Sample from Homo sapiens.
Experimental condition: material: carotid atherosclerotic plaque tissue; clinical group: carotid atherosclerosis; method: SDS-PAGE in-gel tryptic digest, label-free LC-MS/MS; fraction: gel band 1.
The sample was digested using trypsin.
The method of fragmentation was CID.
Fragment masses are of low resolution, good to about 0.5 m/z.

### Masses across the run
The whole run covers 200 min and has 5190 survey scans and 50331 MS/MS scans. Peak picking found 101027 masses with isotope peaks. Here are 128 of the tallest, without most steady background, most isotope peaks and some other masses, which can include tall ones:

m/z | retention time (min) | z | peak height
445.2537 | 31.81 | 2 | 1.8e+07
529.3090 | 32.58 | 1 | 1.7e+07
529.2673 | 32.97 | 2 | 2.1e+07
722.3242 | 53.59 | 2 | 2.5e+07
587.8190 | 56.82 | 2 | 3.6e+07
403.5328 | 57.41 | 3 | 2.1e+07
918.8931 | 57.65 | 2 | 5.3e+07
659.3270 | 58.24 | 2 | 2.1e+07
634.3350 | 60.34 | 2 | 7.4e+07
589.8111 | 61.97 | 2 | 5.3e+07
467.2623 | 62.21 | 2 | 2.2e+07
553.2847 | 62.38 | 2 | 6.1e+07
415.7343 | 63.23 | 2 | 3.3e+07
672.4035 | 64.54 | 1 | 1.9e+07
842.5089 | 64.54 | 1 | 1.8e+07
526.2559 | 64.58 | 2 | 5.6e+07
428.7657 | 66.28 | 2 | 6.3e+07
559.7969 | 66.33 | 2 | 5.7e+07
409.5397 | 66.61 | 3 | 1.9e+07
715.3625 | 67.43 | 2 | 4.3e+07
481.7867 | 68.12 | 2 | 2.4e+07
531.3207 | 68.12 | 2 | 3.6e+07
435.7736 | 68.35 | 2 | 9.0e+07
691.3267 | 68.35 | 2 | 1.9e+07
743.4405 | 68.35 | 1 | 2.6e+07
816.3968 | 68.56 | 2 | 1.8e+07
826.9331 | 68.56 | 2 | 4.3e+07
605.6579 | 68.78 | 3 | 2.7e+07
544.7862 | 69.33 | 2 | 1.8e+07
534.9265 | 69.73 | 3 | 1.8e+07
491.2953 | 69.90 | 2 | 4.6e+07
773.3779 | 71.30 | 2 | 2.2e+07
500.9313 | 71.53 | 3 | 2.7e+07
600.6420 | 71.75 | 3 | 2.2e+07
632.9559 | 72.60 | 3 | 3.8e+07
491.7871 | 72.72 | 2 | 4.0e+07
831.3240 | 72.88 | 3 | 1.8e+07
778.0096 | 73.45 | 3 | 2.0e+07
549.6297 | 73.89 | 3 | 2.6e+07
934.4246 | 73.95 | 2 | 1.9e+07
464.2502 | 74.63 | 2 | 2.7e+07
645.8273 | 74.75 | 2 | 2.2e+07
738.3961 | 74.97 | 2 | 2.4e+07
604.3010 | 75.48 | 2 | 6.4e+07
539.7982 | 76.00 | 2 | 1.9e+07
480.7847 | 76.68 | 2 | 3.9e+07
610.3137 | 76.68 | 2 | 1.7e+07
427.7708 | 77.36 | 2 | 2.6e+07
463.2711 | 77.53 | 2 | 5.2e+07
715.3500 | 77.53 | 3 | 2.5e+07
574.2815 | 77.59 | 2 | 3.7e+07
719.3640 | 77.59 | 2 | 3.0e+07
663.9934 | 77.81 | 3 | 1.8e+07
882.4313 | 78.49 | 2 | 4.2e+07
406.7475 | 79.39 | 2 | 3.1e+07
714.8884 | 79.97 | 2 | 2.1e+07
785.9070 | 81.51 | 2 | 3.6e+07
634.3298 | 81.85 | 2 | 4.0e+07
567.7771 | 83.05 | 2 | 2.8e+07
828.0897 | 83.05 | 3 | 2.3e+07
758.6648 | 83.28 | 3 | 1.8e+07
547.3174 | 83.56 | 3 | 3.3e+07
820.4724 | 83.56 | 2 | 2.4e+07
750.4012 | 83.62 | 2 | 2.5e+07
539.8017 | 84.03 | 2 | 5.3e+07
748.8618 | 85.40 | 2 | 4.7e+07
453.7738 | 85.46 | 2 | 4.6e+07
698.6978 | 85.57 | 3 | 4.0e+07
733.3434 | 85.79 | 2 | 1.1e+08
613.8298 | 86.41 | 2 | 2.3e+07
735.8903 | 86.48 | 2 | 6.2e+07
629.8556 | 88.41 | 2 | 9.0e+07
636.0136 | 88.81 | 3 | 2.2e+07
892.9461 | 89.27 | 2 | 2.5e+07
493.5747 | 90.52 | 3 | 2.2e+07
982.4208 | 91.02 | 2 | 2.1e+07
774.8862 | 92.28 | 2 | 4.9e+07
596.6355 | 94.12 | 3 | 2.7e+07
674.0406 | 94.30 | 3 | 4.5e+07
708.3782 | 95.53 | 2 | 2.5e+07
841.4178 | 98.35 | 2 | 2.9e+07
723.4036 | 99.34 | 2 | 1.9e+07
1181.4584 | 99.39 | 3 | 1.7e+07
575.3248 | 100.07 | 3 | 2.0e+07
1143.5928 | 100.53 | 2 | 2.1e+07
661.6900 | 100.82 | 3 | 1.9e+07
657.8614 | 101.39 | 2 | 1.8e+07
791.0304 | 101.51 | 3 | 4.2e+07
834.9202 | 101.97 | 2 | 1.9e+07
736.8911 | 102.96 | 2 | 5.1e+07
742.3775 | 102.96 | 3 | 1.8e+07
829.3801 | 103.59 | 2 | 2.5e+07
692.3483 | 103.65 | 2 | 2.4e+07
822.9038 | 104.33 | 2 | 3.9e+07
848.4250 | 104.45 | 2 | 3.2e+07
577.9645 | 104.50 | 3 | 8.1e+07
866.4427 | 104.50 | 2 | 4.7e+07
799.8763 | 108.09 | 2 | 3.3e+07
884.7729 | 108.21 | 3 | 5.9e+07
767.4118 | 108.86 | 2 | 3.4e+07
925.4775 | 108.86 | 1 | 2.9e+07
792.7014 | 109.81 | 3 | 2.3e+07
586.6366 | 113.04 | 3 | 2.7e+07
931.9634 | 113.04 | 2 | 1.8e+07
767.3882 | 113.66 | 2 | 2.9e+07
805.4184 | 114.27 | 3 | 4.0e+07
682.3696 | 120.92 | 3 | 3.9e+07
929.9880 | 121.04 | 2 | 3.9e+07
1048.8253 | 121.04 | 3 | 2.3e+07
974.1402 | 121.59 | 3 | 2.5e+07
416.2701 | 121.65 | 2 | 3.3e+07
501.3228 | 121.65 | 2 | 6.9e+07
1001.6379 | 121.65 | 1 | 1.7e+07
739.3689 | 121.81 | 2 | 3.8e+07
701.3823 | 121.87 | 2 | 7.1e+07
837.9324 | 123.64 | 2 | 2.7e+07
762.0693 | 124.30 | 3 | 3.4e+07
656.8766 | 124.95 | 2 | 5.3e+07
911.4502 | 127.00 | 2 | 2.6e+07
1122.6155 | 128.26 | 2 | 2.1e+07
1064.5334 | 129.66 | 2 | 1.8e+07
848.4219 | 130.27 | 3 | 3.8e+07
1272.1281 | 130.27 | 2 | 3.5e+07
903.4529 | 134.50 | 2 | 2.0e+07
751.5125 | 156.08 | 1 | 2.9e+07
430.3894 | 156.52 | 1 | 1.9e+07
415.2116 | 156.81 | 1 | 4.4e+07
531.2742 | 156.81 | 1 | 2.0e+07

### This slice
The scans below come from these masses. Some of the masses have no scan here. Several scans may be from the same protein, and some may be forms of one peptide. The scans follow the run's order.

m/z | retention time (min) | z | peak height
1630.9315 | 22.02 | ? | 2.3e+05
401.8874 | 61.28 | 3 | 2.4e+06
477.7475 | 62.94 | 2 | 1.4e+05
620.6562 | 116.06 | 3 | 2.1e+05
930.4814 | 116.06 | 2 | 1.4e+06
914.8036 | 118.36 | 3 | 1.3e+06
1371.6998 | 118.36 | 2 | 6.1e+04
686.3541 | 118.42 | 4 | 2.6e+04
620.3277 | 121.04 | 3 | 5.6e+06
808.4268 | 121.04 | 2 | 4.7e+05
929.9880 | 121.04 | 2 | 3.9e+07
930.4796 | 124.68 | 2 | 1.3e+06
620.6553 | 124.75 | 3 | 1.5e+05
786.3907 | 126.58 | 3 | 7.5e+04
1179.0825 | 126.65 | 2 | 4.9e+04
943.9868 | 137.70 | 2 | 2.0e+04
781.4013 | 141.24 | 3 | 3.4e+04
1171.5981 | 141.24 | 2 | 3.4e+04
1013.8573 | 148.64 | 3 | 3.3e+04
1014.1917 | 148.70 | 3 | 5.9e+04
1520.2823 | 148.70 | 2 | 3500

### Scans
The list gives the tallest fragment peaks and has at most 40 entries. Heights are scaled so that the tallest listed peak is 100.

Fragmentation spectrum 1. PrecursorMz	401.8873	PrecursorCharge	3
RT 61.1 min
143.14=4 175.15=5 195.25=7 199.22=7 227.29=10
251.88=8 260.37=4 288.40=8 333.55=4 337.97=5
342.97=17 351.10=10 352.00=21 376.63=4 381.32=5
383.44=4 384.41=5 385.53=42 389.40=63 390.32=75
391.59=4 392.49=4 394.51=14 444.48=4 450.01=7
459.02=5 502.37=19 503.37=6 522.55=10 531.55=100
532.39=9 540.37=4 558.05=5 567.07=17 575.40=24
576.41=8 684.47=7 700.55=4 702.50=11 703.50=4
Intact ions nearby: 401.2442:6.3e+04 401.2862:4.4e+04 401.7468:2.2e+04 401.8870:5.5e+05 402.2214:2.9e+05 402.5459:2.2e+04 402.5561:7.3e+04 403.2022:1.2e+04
Top candidate: AATH(cam)YTITIR - 60%
Protein: Tenascin (TNC, P24821), if the peptide is right
Identified fragments:
* 143.14 = b(2)
* 175.15 = y(1)
* 195.25 = y(3)(2+)
* 251.88 = y(4)(2+)
* 288.40 = y(2)
* 342.97 = b(6)-H2O(2+)
* 352.00 = b(6)(2+)
* 389.40 = y(3)
* 459.02 = b(8)(2+)
* 502.37 = y(4)
* 503.37 = y(4) iso1
* 522.55 = y(8)-H2O(2+)
* 531.55 = y(8)(2+)
* 567.07 = y(9)(2+)
* 684.47 = b(6)-H2O
* 702.50 = b(6)
* 703.50 = b(6) iso1

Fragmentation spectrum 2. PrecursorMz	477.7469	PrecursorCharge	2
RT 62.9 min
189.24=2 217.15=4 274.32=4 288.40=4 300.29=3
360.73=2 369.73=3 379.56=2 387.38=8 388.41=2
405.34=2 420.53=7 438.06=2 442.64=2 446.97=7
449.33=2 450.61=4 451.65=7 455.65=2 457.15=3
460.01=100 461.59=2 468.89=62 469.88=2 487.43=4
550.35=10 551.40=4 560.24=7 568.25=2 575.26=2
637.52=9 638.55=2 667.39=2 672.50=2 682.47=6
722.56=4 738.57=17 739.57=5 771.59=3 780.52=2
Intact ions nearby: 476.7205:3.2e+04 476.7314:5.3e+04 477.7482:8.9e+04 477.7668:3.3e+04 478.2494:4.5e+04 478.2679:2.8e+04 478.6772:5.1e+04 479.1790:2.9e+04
Top candidate: N(deam)TTSYVLR - 95%
Protein: Tenascin (TNC, P24821)
Identified fragments:
* 189.24 = a(2)
* 217.15 = b(2)
* 288.40 = y(2)
* 300.29 = b(3)-H2O
* 387.38 = y(3)
* 388.41 = y(3) iso1
* 405.34 = b(4)
* 420.53 = y(7)(2+)
* 468.89 = parent-H2O(2+)
* 550.35 = y(4) or b(5)-H2O
* 568.25 = b(5)
* 637.52 = y(5)
* 638.55 = y(5) iso1
* 667.39 = b(6)
* 738.57 = y(6)
* 739.57 = y(6) iso1
* 780.52 = b(7)

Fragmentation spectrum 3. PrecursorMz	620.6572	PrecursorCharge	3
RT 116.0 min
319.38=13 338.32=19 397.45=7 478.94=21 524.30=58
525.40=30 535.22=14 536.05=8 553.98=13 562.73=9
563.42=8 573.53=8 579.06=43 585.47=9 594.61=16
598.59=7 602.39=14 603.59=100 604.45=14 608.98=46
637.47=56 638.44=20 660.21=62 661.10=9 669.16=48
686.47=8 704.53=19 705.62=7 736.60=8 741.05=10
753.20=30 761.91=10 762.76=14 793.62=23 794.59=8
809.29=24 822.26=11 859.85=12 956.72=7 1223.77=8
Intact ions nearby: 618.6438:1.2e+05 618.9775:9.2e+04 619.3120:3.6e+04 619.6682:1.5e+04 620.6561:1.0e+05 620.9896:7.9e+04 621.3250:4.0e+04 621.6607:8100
Top candidate: AATPYTVSIYGVIQ(deam)GYR - 95%
Protein: Tenascin (TNC, P24821)
Identified fragments:
* 319.38 = y(5)(2+)
* 338.32 = y(2)
* 397.45 = y(7)(2+)
* 478.94 = y(8)(2+)
* 524.30 = y(4)
* 535.22 = y(9)(2+)
* 553.98 = b(11)-H2O(2+)
* 562.73 = b(11)(2+)
* 579.06 = y(10)(2+)
* 603.59 = b(12)-H2O(2+)
* 637.47 = y(5)
* 638.44 = y(5) iso1
* 660.21 = b(13)-H2O(2+)
* 669.16 = b(13)(2+)
* 686.47 = b(7)-H2O
* 704.53 = b(7)
* 705.62 = b(7) iso1
* 736.60 = y(6)
* 753.20 = b(15)-H2O(2+)
* 761.91 = b(15)(2+)
* 793.62 = y(7)
* 794.59 = y(7) iso1
* 809.29 = y(14)(2+)
* 859.85 = y(15)(2+)
* 956.72 = y(8)
* 1223.77 = b(12)

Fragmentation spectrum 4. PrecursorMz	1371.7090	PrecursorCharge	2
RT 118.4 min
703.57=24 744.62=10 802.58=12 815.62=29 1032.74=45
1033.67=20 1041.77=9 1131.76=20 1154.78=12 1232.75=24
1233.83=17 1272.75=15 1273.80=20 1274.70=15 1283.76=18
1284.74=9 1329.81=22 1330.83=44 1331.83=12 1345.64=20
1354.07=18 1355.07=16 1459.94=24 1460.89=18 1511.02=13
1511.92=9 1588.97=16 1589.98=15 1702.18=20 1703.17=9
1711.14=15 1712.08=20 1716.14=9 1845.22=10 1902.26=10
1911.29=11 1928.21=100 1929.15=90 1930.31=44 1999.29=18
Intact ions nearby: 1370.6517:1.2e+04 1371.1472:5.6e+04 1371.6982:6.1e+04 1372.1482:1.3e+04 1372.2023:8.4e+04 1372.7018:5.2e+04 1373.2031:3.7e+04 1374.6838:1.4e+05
Top candidate: VKASTEQAPELENLTVTEVGWDGLR - 90%
Protein: Tenascin (TNC, P24821)
Identified fragments:
* 703.57 = y(6)
* 744.62 = b(7)
* 802.58 = y(7)
* 815.62 = b(8)
* 1032.74 = y(9)
* 1033.67 = y(9) iso1
* 1041.77 = b(10)
* 1131.76 = y(10)
* 1154.78 = b(11)
* 1232.75 = y(11)
* 1233.83 = y(11) iso1
* 1283.76 = b(12)
* 1284.74 = b(12) iso1
* 1345.64 = y(12)
* 1459.94 = y(13)
* 1460.89 = y(13) iso1
* 1511.02 = b(14)
* 1511.92 = b(14) iso1
* 1588.97 = y(14)
* 1589.98 = y(14) iso1
* 1702.18 = y(15)
* 1703.17 = y(15) iso1
* 1711.14 = b(16)
* 1928.21 = y(17)
* 1929.15 = y(17) iso1
* 1999.29 = y(18)

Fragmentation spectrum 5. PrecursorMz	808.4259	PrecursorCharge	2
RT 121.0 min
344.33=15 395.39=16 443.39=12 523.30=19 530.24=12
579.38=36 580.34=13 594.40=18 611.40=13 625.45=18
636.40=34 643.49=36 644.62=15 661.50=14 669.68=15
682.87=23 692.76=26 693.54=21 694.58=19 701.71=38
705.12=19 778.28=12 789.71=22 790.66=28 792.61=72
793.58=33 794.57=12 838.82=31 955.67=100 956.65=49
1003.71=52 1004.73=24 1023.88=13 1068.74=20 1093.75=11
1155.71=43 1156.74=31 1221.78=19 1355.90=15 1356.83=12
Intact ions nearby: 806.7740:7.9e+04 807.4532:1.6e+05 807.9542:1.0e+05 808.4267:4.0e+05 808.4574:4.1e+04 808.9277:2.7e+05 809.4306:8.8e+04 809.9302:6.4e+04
Top candidate: PYTVSIYGVIQGYR - 99%
Protein: Tenascin (TNC, P24821)
Identified fragments:
* 344.33 = b(3)-H2O
* 395.39 = y(3)
* 443.39 = b(4)-H2O
* 523.30 = y(4)
* 530.24 = b(5)-H2O
* 636.40 = y(5)
* 643.49 = b(6)-H2O
* 644.62 = b(6)-H2O iso1
* 661.50 = b(6)
* 669.68 = y(12)-H2O(2+)
* 792.61 = y(7)
* 793.58 = y(7) iso1
* 955.67 = y(8)
* 956.65 = y(8) iso1
* 1068.74 = y(9)
* 1093.75 = b(10)
* 1155.71 = y(10)
* 1156.74 = y(10) iso1
* 1221.78 = b(11)
* 1355.90 = y(12)
* 1356.83 = y(12) iso1

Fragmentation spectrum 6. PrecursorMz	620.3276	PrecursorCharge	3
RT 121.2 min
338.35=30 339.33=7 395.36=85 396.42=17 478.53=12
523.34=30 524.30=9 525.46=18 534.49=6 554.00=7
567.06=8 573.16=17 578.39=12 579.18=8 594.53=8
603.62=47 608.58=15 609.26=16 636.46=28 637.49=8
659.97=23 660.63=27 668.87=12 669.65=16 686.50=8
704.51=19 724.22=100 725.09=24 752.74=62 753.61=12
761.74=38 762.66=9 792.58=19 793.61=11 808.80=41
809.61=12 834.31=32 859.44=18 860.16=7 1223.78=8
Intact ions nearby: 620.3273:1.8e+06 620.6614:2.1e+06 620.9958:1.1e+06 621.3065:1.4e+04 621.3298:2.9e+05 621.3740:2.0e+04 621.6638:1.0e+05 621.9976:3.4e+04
Relative to scan 3, the neutral mass is about 0.99 Da lighter. Shared peaks include scan 3's b(7), b(12), b(13)(2+), b(15)(2+), y(2), y(8)(2+), y(14)(2+) and y(15)(2+).
Top candidate: AATPYTVSIYGVIQGYR - 99%
Protein: Tenascin (TNC, P24821)
Identified fragments:
* 338.35 = y(2)
* 395.36 = y(3)
* 478.53 = y(8)(2+)
* 523.34 = y(4)
* 524.30 = y(4) iso1
* 525.46 = b(10)-H2O(2+)
* 534.49 = b(10)(2+)
* 554.00 = b(11)-H2O(2+)
* 578.39 = y(10)(2+)
* 603.62 = b(12)-H2O(2+)
* 636.46 = y(5)
* 637.49 = y(5) iso1
* 659.97 = b(13)-H2O(2+)
* 668.87 = b(13)(2+)
* 686.50 = b(7)-H2O
* 704.51 = b(7)
* 724.22 = b(14)-H2O(2+)
* 752.74 = b(15)-H2O(2+)
* 761.74 = b(15)(2+)
* 792.58 = y(7)
* 793.61 = y(7) iso1
* 808.80 = y(14)(2+)
* 834.31 = b(16)-H2O(2+)
* 859.44 = y(15)(2+)
* 1223.78 = b(12)

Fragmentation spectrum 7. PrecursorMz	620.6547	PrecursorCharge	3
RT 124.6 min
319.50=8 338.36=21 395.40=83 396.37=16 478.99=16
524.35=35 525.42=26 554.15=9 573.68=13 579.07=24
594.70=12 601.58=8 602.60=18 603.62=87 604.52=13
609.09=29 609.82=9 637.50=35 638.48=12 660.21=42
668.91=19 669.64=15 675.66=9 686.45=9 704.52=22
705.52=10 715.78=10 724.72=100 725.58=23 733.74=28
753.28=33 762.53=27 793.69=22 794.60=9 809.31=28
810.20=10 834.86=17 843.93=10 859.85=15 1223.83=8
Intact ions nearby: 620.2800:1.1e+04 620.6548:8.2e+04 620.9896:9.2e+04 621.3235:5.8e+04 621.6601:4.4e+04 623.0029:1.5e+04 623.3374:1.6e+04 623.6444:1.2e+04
The same precursor as scan 3, but 9 min later. The peaks in common include that scan's y(4), y(5), y(5)(2+), y(7), y(8)(2+), y(10)(2+), y(14)(2+) and y(15)(2+).
Top candidate: AATPYTVSIYGVIQ(deam)GYR - 98%
Protein: Tenascin (TNC, P24821)
Identified fragments:
* 319.50 = y(5)(2+)
* 338.36 = y(2)
* 395.40 = y(3)
* 478.99 = y(8)(2+)
* 524.35 = y(4)
* 554.15 = b(11)-H2O(2+)
* 579.07 = y(10)(2+)
* 603.62 = b(12)-H2O(2+)
* 637.50 = y(5)
* 638.48 = y(5) iso1
* 660.21 = b(13)-H2O(2+)
* 668.91 = b(13)(2+)
* 686.45 = b(7)-H2O
* 704.52 = b(7)
* 705.52 = b(7) iso1
* 724.72 = b(14)-H2O(2+)
* 733.74 = b(14)(2+)
* 753.28 = b(15)-H2O(2+)
* 793.69 = y(7)
* 794.60 = y(7) iso1
* 809.31 = y(14)(2+)
* 859.85 = y(15)(2+)
* 1223.83 = b(12)

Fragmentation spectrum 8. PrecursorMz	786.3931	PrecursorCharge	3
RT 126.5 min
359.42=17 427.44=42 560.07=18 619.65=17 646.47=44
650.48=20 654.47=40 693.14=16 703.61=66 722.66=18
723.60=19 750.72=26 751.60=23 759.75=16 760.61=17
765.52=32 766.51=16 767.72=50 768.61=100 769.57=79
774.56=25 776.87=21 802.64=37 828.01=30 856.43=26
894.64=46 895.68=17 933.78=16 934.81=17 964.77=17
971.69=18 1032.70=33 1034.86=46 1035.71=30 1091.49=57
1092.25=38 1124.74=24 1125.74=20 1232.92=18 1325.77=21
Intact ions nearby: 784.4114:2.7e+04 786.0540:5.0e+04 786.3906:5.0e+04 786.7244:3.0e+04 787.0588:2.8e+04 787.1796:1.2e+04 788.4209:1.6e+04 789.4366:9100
Relative to scan 4, this peptide measures about 385.25 Da lighter. The peaks in common include that scan's y(6), y(7), y(9) and y(11). Moved by the same mass: scan 4's b(7) to 359.42 (b(3) here), b(16) to 1325.77 (b(12) here).
Top candidate: TEQAPELENLTVTEVGWDGLR - 90%
Protein: Tenascin (TNC, P24821)
Identified fragments:
* 359.42 = b(3)
* 646.47 = y(5)
* 654.47 = b(12)-H2O(2+)
* 703.61 = y(6)
* 802.64 = y(7)
* 828.01 = b(15)(2+)
* 856.43 = b(16)(2+)
* 964.77 = y(17)(2+)
* 1032.70 = y(9)
* 1232.92 = y(11)
* 1325.77 = b(12)

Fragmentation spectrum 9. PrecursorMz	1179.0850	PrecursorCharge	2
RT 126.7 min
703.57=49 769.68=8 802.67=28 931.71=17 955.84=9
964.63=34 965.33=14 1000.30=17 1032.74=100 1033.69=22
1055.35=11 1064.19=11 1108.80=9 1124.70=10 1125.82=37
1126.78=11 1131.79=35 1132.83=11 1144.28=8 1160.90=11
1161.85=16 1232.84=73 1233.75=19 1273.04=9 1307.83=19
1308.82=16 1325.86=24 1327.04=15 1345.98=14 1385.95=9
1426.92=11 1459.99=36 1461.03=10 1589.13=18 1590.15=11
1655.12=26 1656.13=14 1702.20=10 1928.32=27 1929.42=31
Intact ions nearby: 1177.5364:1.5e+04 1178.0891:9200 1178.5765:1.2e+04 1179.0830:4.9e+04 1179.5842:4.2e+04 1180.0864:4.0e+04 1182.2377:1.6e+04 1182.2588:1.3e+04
Same neutral mass as scan 8, at another charge and at about the same time. Recurring here: scan 8's b(12), y(6), y(7), y(9), y(11) and y(17)(2+).
Top candidate: TEQAPELENLTVTEVGWDGLR - 99%
Protein: Tenascin (TNC, P24821)
Identified fragments:
* 703.57 = y(6)
* 769.68 = b(7)
* 802.67 = y(7)
* 931.71 = y(8)
* 955.84 = y(17)-H2O(2+)
* 964.63 = y(17)(2+)
* 1000.30 = y(18)(2+)
* 1032.74 = y(9)
* 1033.69 = y(9) iso1
* 1055.35 = y(19)-H2O(2+)
* 1064.19 = y(19)(2+)
* 1108.80 = b(10)-NH3
* 1125.82 = b(10)
* 1126.78 = b(10) iso1
* 1131.79 = y(10)
* 1132.83 = y(10) iso1
* 1232.84 = y(11)
* 1233.75 = y(11) iso1
* 1307.83 = b(12)-H2O
* 1325.86 = b(12)
* 1327.04 = b(12) iso1
* 1345.98 = y(12)
* 1426.92 = b(13)
* 1459.99 = y(13)
* 1461.03 = y(13) iso1
* 1589.13 = y(14)
* 1590.15 = y(14) iso1
* 1655.12 = b(15)
* 1656.13 = b(15) iso1
* 1702.20 = y(15)
* 1928.32 = y(17)
* 1929.42 = y(17) iso1

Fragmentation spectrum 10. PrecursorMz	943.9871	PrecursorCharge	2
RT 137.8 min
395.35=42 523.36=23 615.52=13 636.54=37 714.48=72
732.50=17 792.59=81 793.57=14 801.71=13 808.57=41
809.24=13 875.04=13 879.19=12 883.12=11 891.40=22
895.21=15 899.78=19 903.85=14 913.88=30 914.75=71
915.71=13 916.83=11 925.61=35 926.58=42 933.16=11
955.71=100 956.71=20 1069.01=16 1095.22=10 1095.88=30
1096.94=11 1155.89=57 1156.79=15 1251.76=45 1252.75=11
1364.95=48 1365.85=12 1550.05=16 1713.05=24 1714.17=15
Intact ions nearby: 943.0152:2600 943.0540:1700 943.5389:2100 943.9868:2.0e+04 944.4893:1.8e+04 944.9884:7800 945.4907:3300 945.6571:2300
Against scan 6, this peptide measures about 28.00 Da heavier. Shared peaks include scan 6's y(3), y(4), y(5), y(7) and y(14)(2+). Moved by the same mass: that scan's b(7) to 732.50, b(12) to 1251.76.
Top candidate: (fo)-AATPYTVSIYGVIQGYR - 85%
Protein: Tenascin (TNC, P24821)
Identified fragments:
* 395.35 = y(3)
* 523.36 = y(4)
* 615.52 = b(6)-H2O
* 636.54 = y(5)
* 714.48 = b(7)-H2O
* 732.50 = b(7)
* 792.59 = y(7)
* 793.57 = y(7) iso1
* 801.71 = b(8)-H2O
* 808.57 = y(14)(2+)
* 955.71 = y(8)
* 956.71 = y(8) iso1
* 1095.88 = b(10)
* 1096.94 = b(10) iso1
* 1155.89 = y(10)
* 1156.79 = y(10) iso1
* 1251.76 = b(12)
* 1252.75 = b(12) iso1
* 1364.95 = b(13)
* 1365.85 = b(13) iso1
* 1550.05 = b(15)
* 1713.05 = b(16)
* 1714.17 = b(16) iso1

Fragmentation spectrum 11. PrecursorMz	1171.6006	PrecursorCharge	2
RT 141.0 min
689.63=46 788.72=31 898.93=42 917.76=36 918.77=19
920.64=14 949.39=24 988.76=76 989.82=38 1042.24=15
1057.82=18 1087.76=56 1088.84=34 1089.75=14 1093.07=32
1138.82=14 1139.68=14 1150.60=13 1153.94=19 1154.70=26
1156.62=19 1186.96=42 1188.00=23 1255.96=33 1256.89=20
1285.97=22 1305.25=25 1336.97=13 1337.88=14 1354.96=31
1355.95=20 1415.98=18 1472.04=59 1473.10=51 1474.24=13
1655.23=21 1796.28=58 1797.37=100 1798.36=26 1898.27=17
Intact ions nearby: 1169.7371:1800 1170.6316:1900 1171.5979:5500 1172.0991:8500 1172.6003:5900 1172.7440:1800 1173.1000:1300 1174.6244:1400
Top candidate: ASTGETPNLGEVVVAEVGWDALK - 99%
Protein: Tenascin (TNC, P24821)
Identified fragments:
* 689.63 = y(6)
* 788.72 = y(7)
* 898.93 = y(17)(2+)
* 917.76 = y(8)
* 918.77 = y(8) iso1
* 949.39 = y(18)(2+)
* 988.76 = y(9)
* 989.82 = y(9) iso1
* 1042.24 = y(20)(2+)
* 1057.82 = b(11)
* 1087.76 = y(10)
* 1088.84 = y(10) iso1
* 1138.82 = b(12)-H2O
* 1139.68 = b(12)-NH3
* 1186.96 = y(11)
* 1188.00 = y(11) iso1
* 1255.96 = b(13)
* 1256.89 = b(13) iso1
* 1285.97 = y(12)
* 1336.97 = b(14)-H2O
* 1337.88 = b(14)-NH3
* 1354.96 = b(14)
* 1355.95 = b(14) iso1
* 1472.04 = y(14)
* 1473.10 = y(14) iso1
* 1796.28 = y(17)

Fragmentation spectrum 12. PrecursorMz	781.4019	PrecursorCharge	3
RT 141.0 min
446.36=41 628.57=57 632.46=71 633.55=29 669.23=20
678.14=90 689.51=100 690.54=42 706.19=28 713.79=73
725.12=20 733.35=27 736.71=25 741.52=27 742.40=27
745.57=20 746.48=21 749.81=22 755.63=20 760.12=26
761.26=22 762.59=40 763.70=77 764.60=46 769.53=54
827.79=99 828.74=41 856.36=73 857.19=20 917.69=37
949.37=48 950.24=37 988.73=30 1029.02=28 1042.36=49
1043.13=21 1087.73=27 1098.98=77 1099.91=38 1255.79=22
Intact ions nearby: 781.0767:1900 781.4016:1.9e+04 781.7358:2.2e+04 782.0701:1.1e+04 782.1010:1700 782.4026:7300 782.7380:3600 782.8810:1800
Same neutral mass as scan 11, in a different charge state and at about the same time. Recurring here: that scan's b(13), y(6), y(8), y(9) and y(10).
Top candidate: ASTGETPNLGEVVVAEVGWDALK - 90%
Protein: Tenascin (TNC, P24821)
Identified fragments:
* 446.36 = y(4) or b(5)
* 628.57 = b(13)(2+)
* 632.46 = y(5)
* 633.55 = y(5) iso1
* 669.23 = b(14)-H2O(2+)
* 678.14 = b(14)(2+)
* 689.51 = y(6)
* 690.54 = y(6) iso1
* 713.79 = b(15)(2+)
* 736.71 = y(14)(2+)
* 741.52 = b(8)-NH3
* 827.79 = b(17)(2+)
* 856.36 = b(18)(2+)
* 917.69 = y(8)
* 949.37 = y(18)(2+) or b(19)(2+)
* 988.73 = y(9)
* 1042.36 = y(20)(2+) or b(21)(2+)
* 1087.73 = y(10)
* 1098.98 = b(22)(2+)
* 1255.79 = b(13)

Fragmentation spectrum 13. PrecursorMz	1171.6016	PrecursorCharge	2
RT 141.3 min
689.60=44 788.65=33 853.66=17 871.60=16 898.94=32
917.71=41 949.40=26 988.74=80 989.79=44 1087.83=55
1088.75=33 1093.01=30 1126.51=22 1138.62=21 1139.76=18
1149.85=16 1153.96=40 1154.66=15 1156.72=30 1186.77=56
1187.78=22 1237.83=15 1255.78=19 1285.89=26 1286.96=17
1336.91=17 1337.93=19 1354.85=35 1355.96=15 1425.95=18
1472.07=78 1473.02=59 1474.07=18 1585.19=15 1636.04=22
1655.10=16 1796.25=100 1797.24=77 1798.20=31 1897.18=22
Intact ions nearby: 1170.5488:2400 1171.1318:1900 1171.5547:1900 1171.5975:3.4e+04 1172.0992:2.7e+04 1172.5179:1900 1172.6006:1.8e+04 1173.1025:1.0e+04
Same precursor as scan 11 and at about the same time. The peaks in common include that scan's y(9), y(10), y(11), y(12), y(14), y(17), y(17)(2+) and y(18)(2+).
Top candidate: ASTGETPNLGEVVVAEVGWDALK - 99%
Protein: Tenascin (TNC, P24821)
Identified fragments:
* 689.60 = y(6)
* 788.65 = y(7)
* 853.66 = b(9)-H2O
* 871.60 = b(9)
* 898.94 = y(17)(2+)
* 917.71 = y(8)
* 949.40 = y(18)(2+)
* 988.74 = y(9)
* 989.79 = y(9) iso1
* 1087.83 = y(10)
* 1088.75 = y(10) iso1
* 1093.01 = y(21)(2+)
* 1156.72 = b(12)
* 1186.77 = y(11)
* 1187.78 = y(11) iso1
* 1237.83 = b(13)-H2O
* 1255.78 = b(13)
* 1285.89 = y(12)
* 1286.96 = y(12) iso1
* 1336.91 = b(14)-H2O
* 1337.93 = b(14)-NH3
* 1354.85 = b(14)
* 1355.96 = b(14) iso1
* 1425.95 = b(15)
* 1472.07 = y(14)
* 1473.02 = y(14) iso1
* 1585.19 = y(15)
* 1636.04 = b(17)-H2O
* 1796.25 = y(17)
* 1797.24 = y(17) iso1
* 1897.18 = y(18) or b(19)

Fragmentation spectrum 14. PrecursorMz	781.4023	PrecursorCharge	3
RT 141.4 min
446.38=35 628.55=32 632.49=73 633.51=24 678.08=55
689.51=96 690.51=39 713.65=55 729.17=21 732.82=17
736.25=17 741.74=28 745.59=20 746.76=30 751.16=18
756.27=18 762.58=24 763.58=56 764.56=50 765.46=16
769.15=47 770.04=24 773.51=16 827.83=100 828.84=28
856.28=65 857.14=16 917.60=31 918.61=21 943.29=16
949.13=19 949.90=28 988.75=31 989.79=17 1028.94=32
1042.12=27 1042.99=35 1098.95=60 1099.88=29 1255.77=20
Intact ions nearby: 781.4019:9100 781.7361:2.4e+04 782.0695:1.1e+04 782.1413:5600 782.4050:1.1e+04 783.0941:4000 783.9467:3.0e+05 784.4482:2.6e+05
The same precursor as scan 12 and at about the same time. Shared peaks include scan 12's b(15)(2+), b(17)(2+), b(18)(2+), b(22)(2+), y(5), y(6), y(8) and y(9).
Top candidate: ASTGETPNLGEVVVAEVGWDALK - 90%
Protein: Tenascin (TNC, P24821)
Identified fragments:
* 446.38 = y(4)
* 628.55 = b(13)(2+)
* 632.49 = y(5)
* 633.51 = y(5) iso1
* 678.08 = b(14)(2+)
* 689.51 = y(6)
* 690.51 = y(6) iso1
* 713.65 = b(15)(2+)
* 769.15 = b(16)-H2O(2+)
* 827.83 = b(17)(2+)
* 856.28 = b(18)(2+)
* 917.60 = y(8)
* 918.61 = y(8) iso1
* 949.13 = y(18)(2+) or b(19)(2+)
* 988.75 = y(9)
* 989.79 = y(9) iso1
* 1042.12 = b(21)(2+) or y(20)(2+)
* 1098.95 = b(22)(2+)
* 1255.77 = b(13)

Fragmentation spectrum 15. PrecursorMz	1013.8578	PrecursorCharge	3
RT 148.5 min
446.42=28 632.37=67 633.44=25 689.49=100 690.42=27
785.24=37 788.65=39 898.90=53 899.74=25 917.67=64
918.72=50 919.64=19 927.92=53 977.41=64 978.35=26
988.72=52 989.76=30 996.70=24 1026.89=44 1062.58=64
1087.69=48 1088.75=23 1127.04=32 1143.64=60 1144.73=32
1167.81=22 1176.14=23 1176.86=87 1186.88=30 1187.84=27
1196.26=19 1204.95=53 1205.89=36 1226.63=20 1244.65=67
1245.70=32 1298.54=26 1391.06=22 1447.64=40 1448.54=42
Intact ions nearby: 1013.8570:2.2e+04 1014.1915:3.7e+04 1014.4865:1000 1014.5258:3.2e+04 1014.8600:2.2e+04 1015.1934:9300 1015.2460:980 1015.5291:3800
Against scan 13, this peptide measures about 697.36 Da heavier. Recurring here: scan 13's y(6), y(7), y(8), y(9), y(10), y(11) and y(17)(2+).
Top candidate: TPVLSAEASTGETPNLGEVVVAEVGWDALK - 90%
Protein: Tenascin (TNC, P24821)
Identified fragments:
* 446.42 = y(4)
* 632.37 = y(5)
* 633.44 = y(5) iso1
* 689.49 = y(6)
* 690.42 = y(6) iso1
* 785.24 = b(16)(2+)
* 788.65 = y(7)
* 898.90 = y(17)(2+)
* 917.67 = y(8)
* 927.92 = b(19)(2+)
* 977.41 = b(20)(2+)
* 988.72 = y(9)
* 989.76 = y(9) iso1
* 996.70 = b(11)-H2O
* 1026.89 = b(21)(2+)
* 1087.69 = y(10)
* 1088.75 = y(10) iso1
* 1127.04 = b(23)(2+)
* 1143.64 = b(12)
* 1144.73 = b(12) iso1
* 1176.14 = b(24)(2+)
* 1186.88 = y(11)
* 1187.84 = y(11) iso1
* 1204.95 = b(25)(2+)
* 1226.63 = b(13)-H2O
* 1244.65 = b(13)
* 1245.70 = b(13) iso1
* 1391.06 = b(28)(2+)
* 1447.64 = b(29)(2+)

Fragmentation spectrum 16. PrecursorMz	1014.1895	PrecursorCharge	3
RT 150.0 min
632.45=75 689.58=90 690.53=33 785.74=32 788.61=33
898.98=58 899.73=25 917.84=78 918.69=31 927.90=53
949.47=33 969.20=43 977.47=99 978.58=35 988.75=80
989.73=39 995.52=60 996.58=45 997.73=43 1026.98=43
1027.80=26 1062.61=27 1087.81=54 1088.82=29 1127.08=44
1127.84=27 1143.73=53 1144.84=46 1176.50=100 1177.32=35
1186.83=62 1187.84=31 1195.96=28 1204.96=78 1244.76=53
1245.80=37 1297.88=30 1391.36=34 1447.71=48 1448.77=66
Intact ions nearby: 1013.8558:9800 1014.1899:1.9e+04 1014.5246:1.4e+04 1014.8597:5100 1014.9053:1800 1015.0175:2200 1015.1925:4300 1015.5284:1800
Compared with scan 15, the neutral mass is about 1.00 Da heavier. Shared peaks include that scan's b(28)(2+), y(5), y(6), y(7), y(9), y(10), y(11) and y(17)(2+).
Top candidate: TPVLSAEASTGETPN(deam)LGEVVVAEVGWDALK - 85%
Protein: Tenascin (TNC, P24821)
Identified fragments:
* 632.45 = y(5)
* 689.58 = y(6)
* 690.53 = y(6) iso1
* 785.74 = b(16)(2+)
* 788.61 = y(7)
* 898.98 = y(17)(2+)
* 988.75 = y(9)
* 989.73 = y(9) iso1
* 1062.61 = b(22)(2+)
* 1087.81 = y(10)
* 1088.82 = y(10) iso1
* 1143.73 = b(12)
* 1144.84 = b(12) iso1
* 1186.83 = y(11)
* 1187.84 = y(11) iso1
* 1244.76 = b(13)
* 1245.80 = b(13) iso1
* 1391.36 = b(28)(2+)

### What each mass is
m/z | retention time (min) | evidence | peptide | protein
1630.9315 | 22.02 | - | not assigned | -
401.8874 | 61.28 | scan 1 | AATH(cam)YTITIR (uncertain) | TNC, if the peptide is right
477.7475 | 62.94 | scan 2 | N(deam)TTSYVLR | TNC
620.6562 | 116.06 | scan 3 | AATPYTVSIYGVIQ(deam)GYR | TNC
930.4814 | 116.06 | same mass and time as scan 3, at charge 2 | AATPYTVSIYGVIQ(deam)GYR | TNC
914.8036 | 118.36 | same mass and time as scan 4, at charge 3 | VKASTEQAPELENLTVTEVGWDGLR | TNC
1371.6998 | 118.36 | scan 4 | VKASTEQAPELENLTVTEVGWDGLR | TNC
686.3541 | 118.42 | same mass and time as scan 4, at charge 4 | VKASTEQAPELENLTVTEVGWDGLR | TNC
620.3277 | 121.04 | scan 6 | AATPYTVSIYGVIQGYR | TNC
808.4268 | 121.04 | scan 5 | PYTVSIYGVIQGYR | TNC
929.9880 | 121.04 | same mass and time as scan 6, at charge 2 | AATPYTVSIYGVIQGYR | TNC
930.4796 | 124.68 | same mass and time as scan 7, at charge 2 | AATPYTVSIYGVIQ(deam)GYR | TNC
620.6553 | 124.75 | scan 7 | AATPYTVSIYGVIQ(deam)GYR | TNC
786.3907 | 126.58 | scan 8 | TEQAPELENLTVTEVGWDGLR | TNC
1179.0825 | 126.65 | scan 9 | TEQAPELENLTVTEVGWDGLR | TNC
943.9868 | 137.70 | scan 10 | (fo)-AATPYTVSIYGVIQGYR | TNC
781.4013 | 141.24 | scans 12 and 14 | ASTGETPNLGEVVVAEVGWDALK | TNC
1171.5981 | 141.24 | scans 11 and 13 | ASTGETPNLGEVVVAEVGWDALK | TNC
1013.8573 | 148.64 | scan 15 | TPVLSAEASTGETPNLGEVVVAEVGWDALK | TNC
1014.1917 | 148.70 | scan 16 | TPVLSAEASTGETPN(deam)LGEVVVAEVGWDALK | TNC
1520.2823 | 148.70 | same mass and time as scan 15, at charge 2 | TPVLSAEASTGETPNLGEVVVAEVGWDALK | TNC

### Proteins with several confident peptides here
- Scans 2, 3, 4, 5, 6, 7, 8, 9, 10, 11, 12, 13, 14, 15 and 16: 7 peptides of Tenascin (TNC, P24821). These scans cover residues 1034-1041, 1067-1091 and 1136-1182 of its 2201 residues. Scan 1 may belong here too.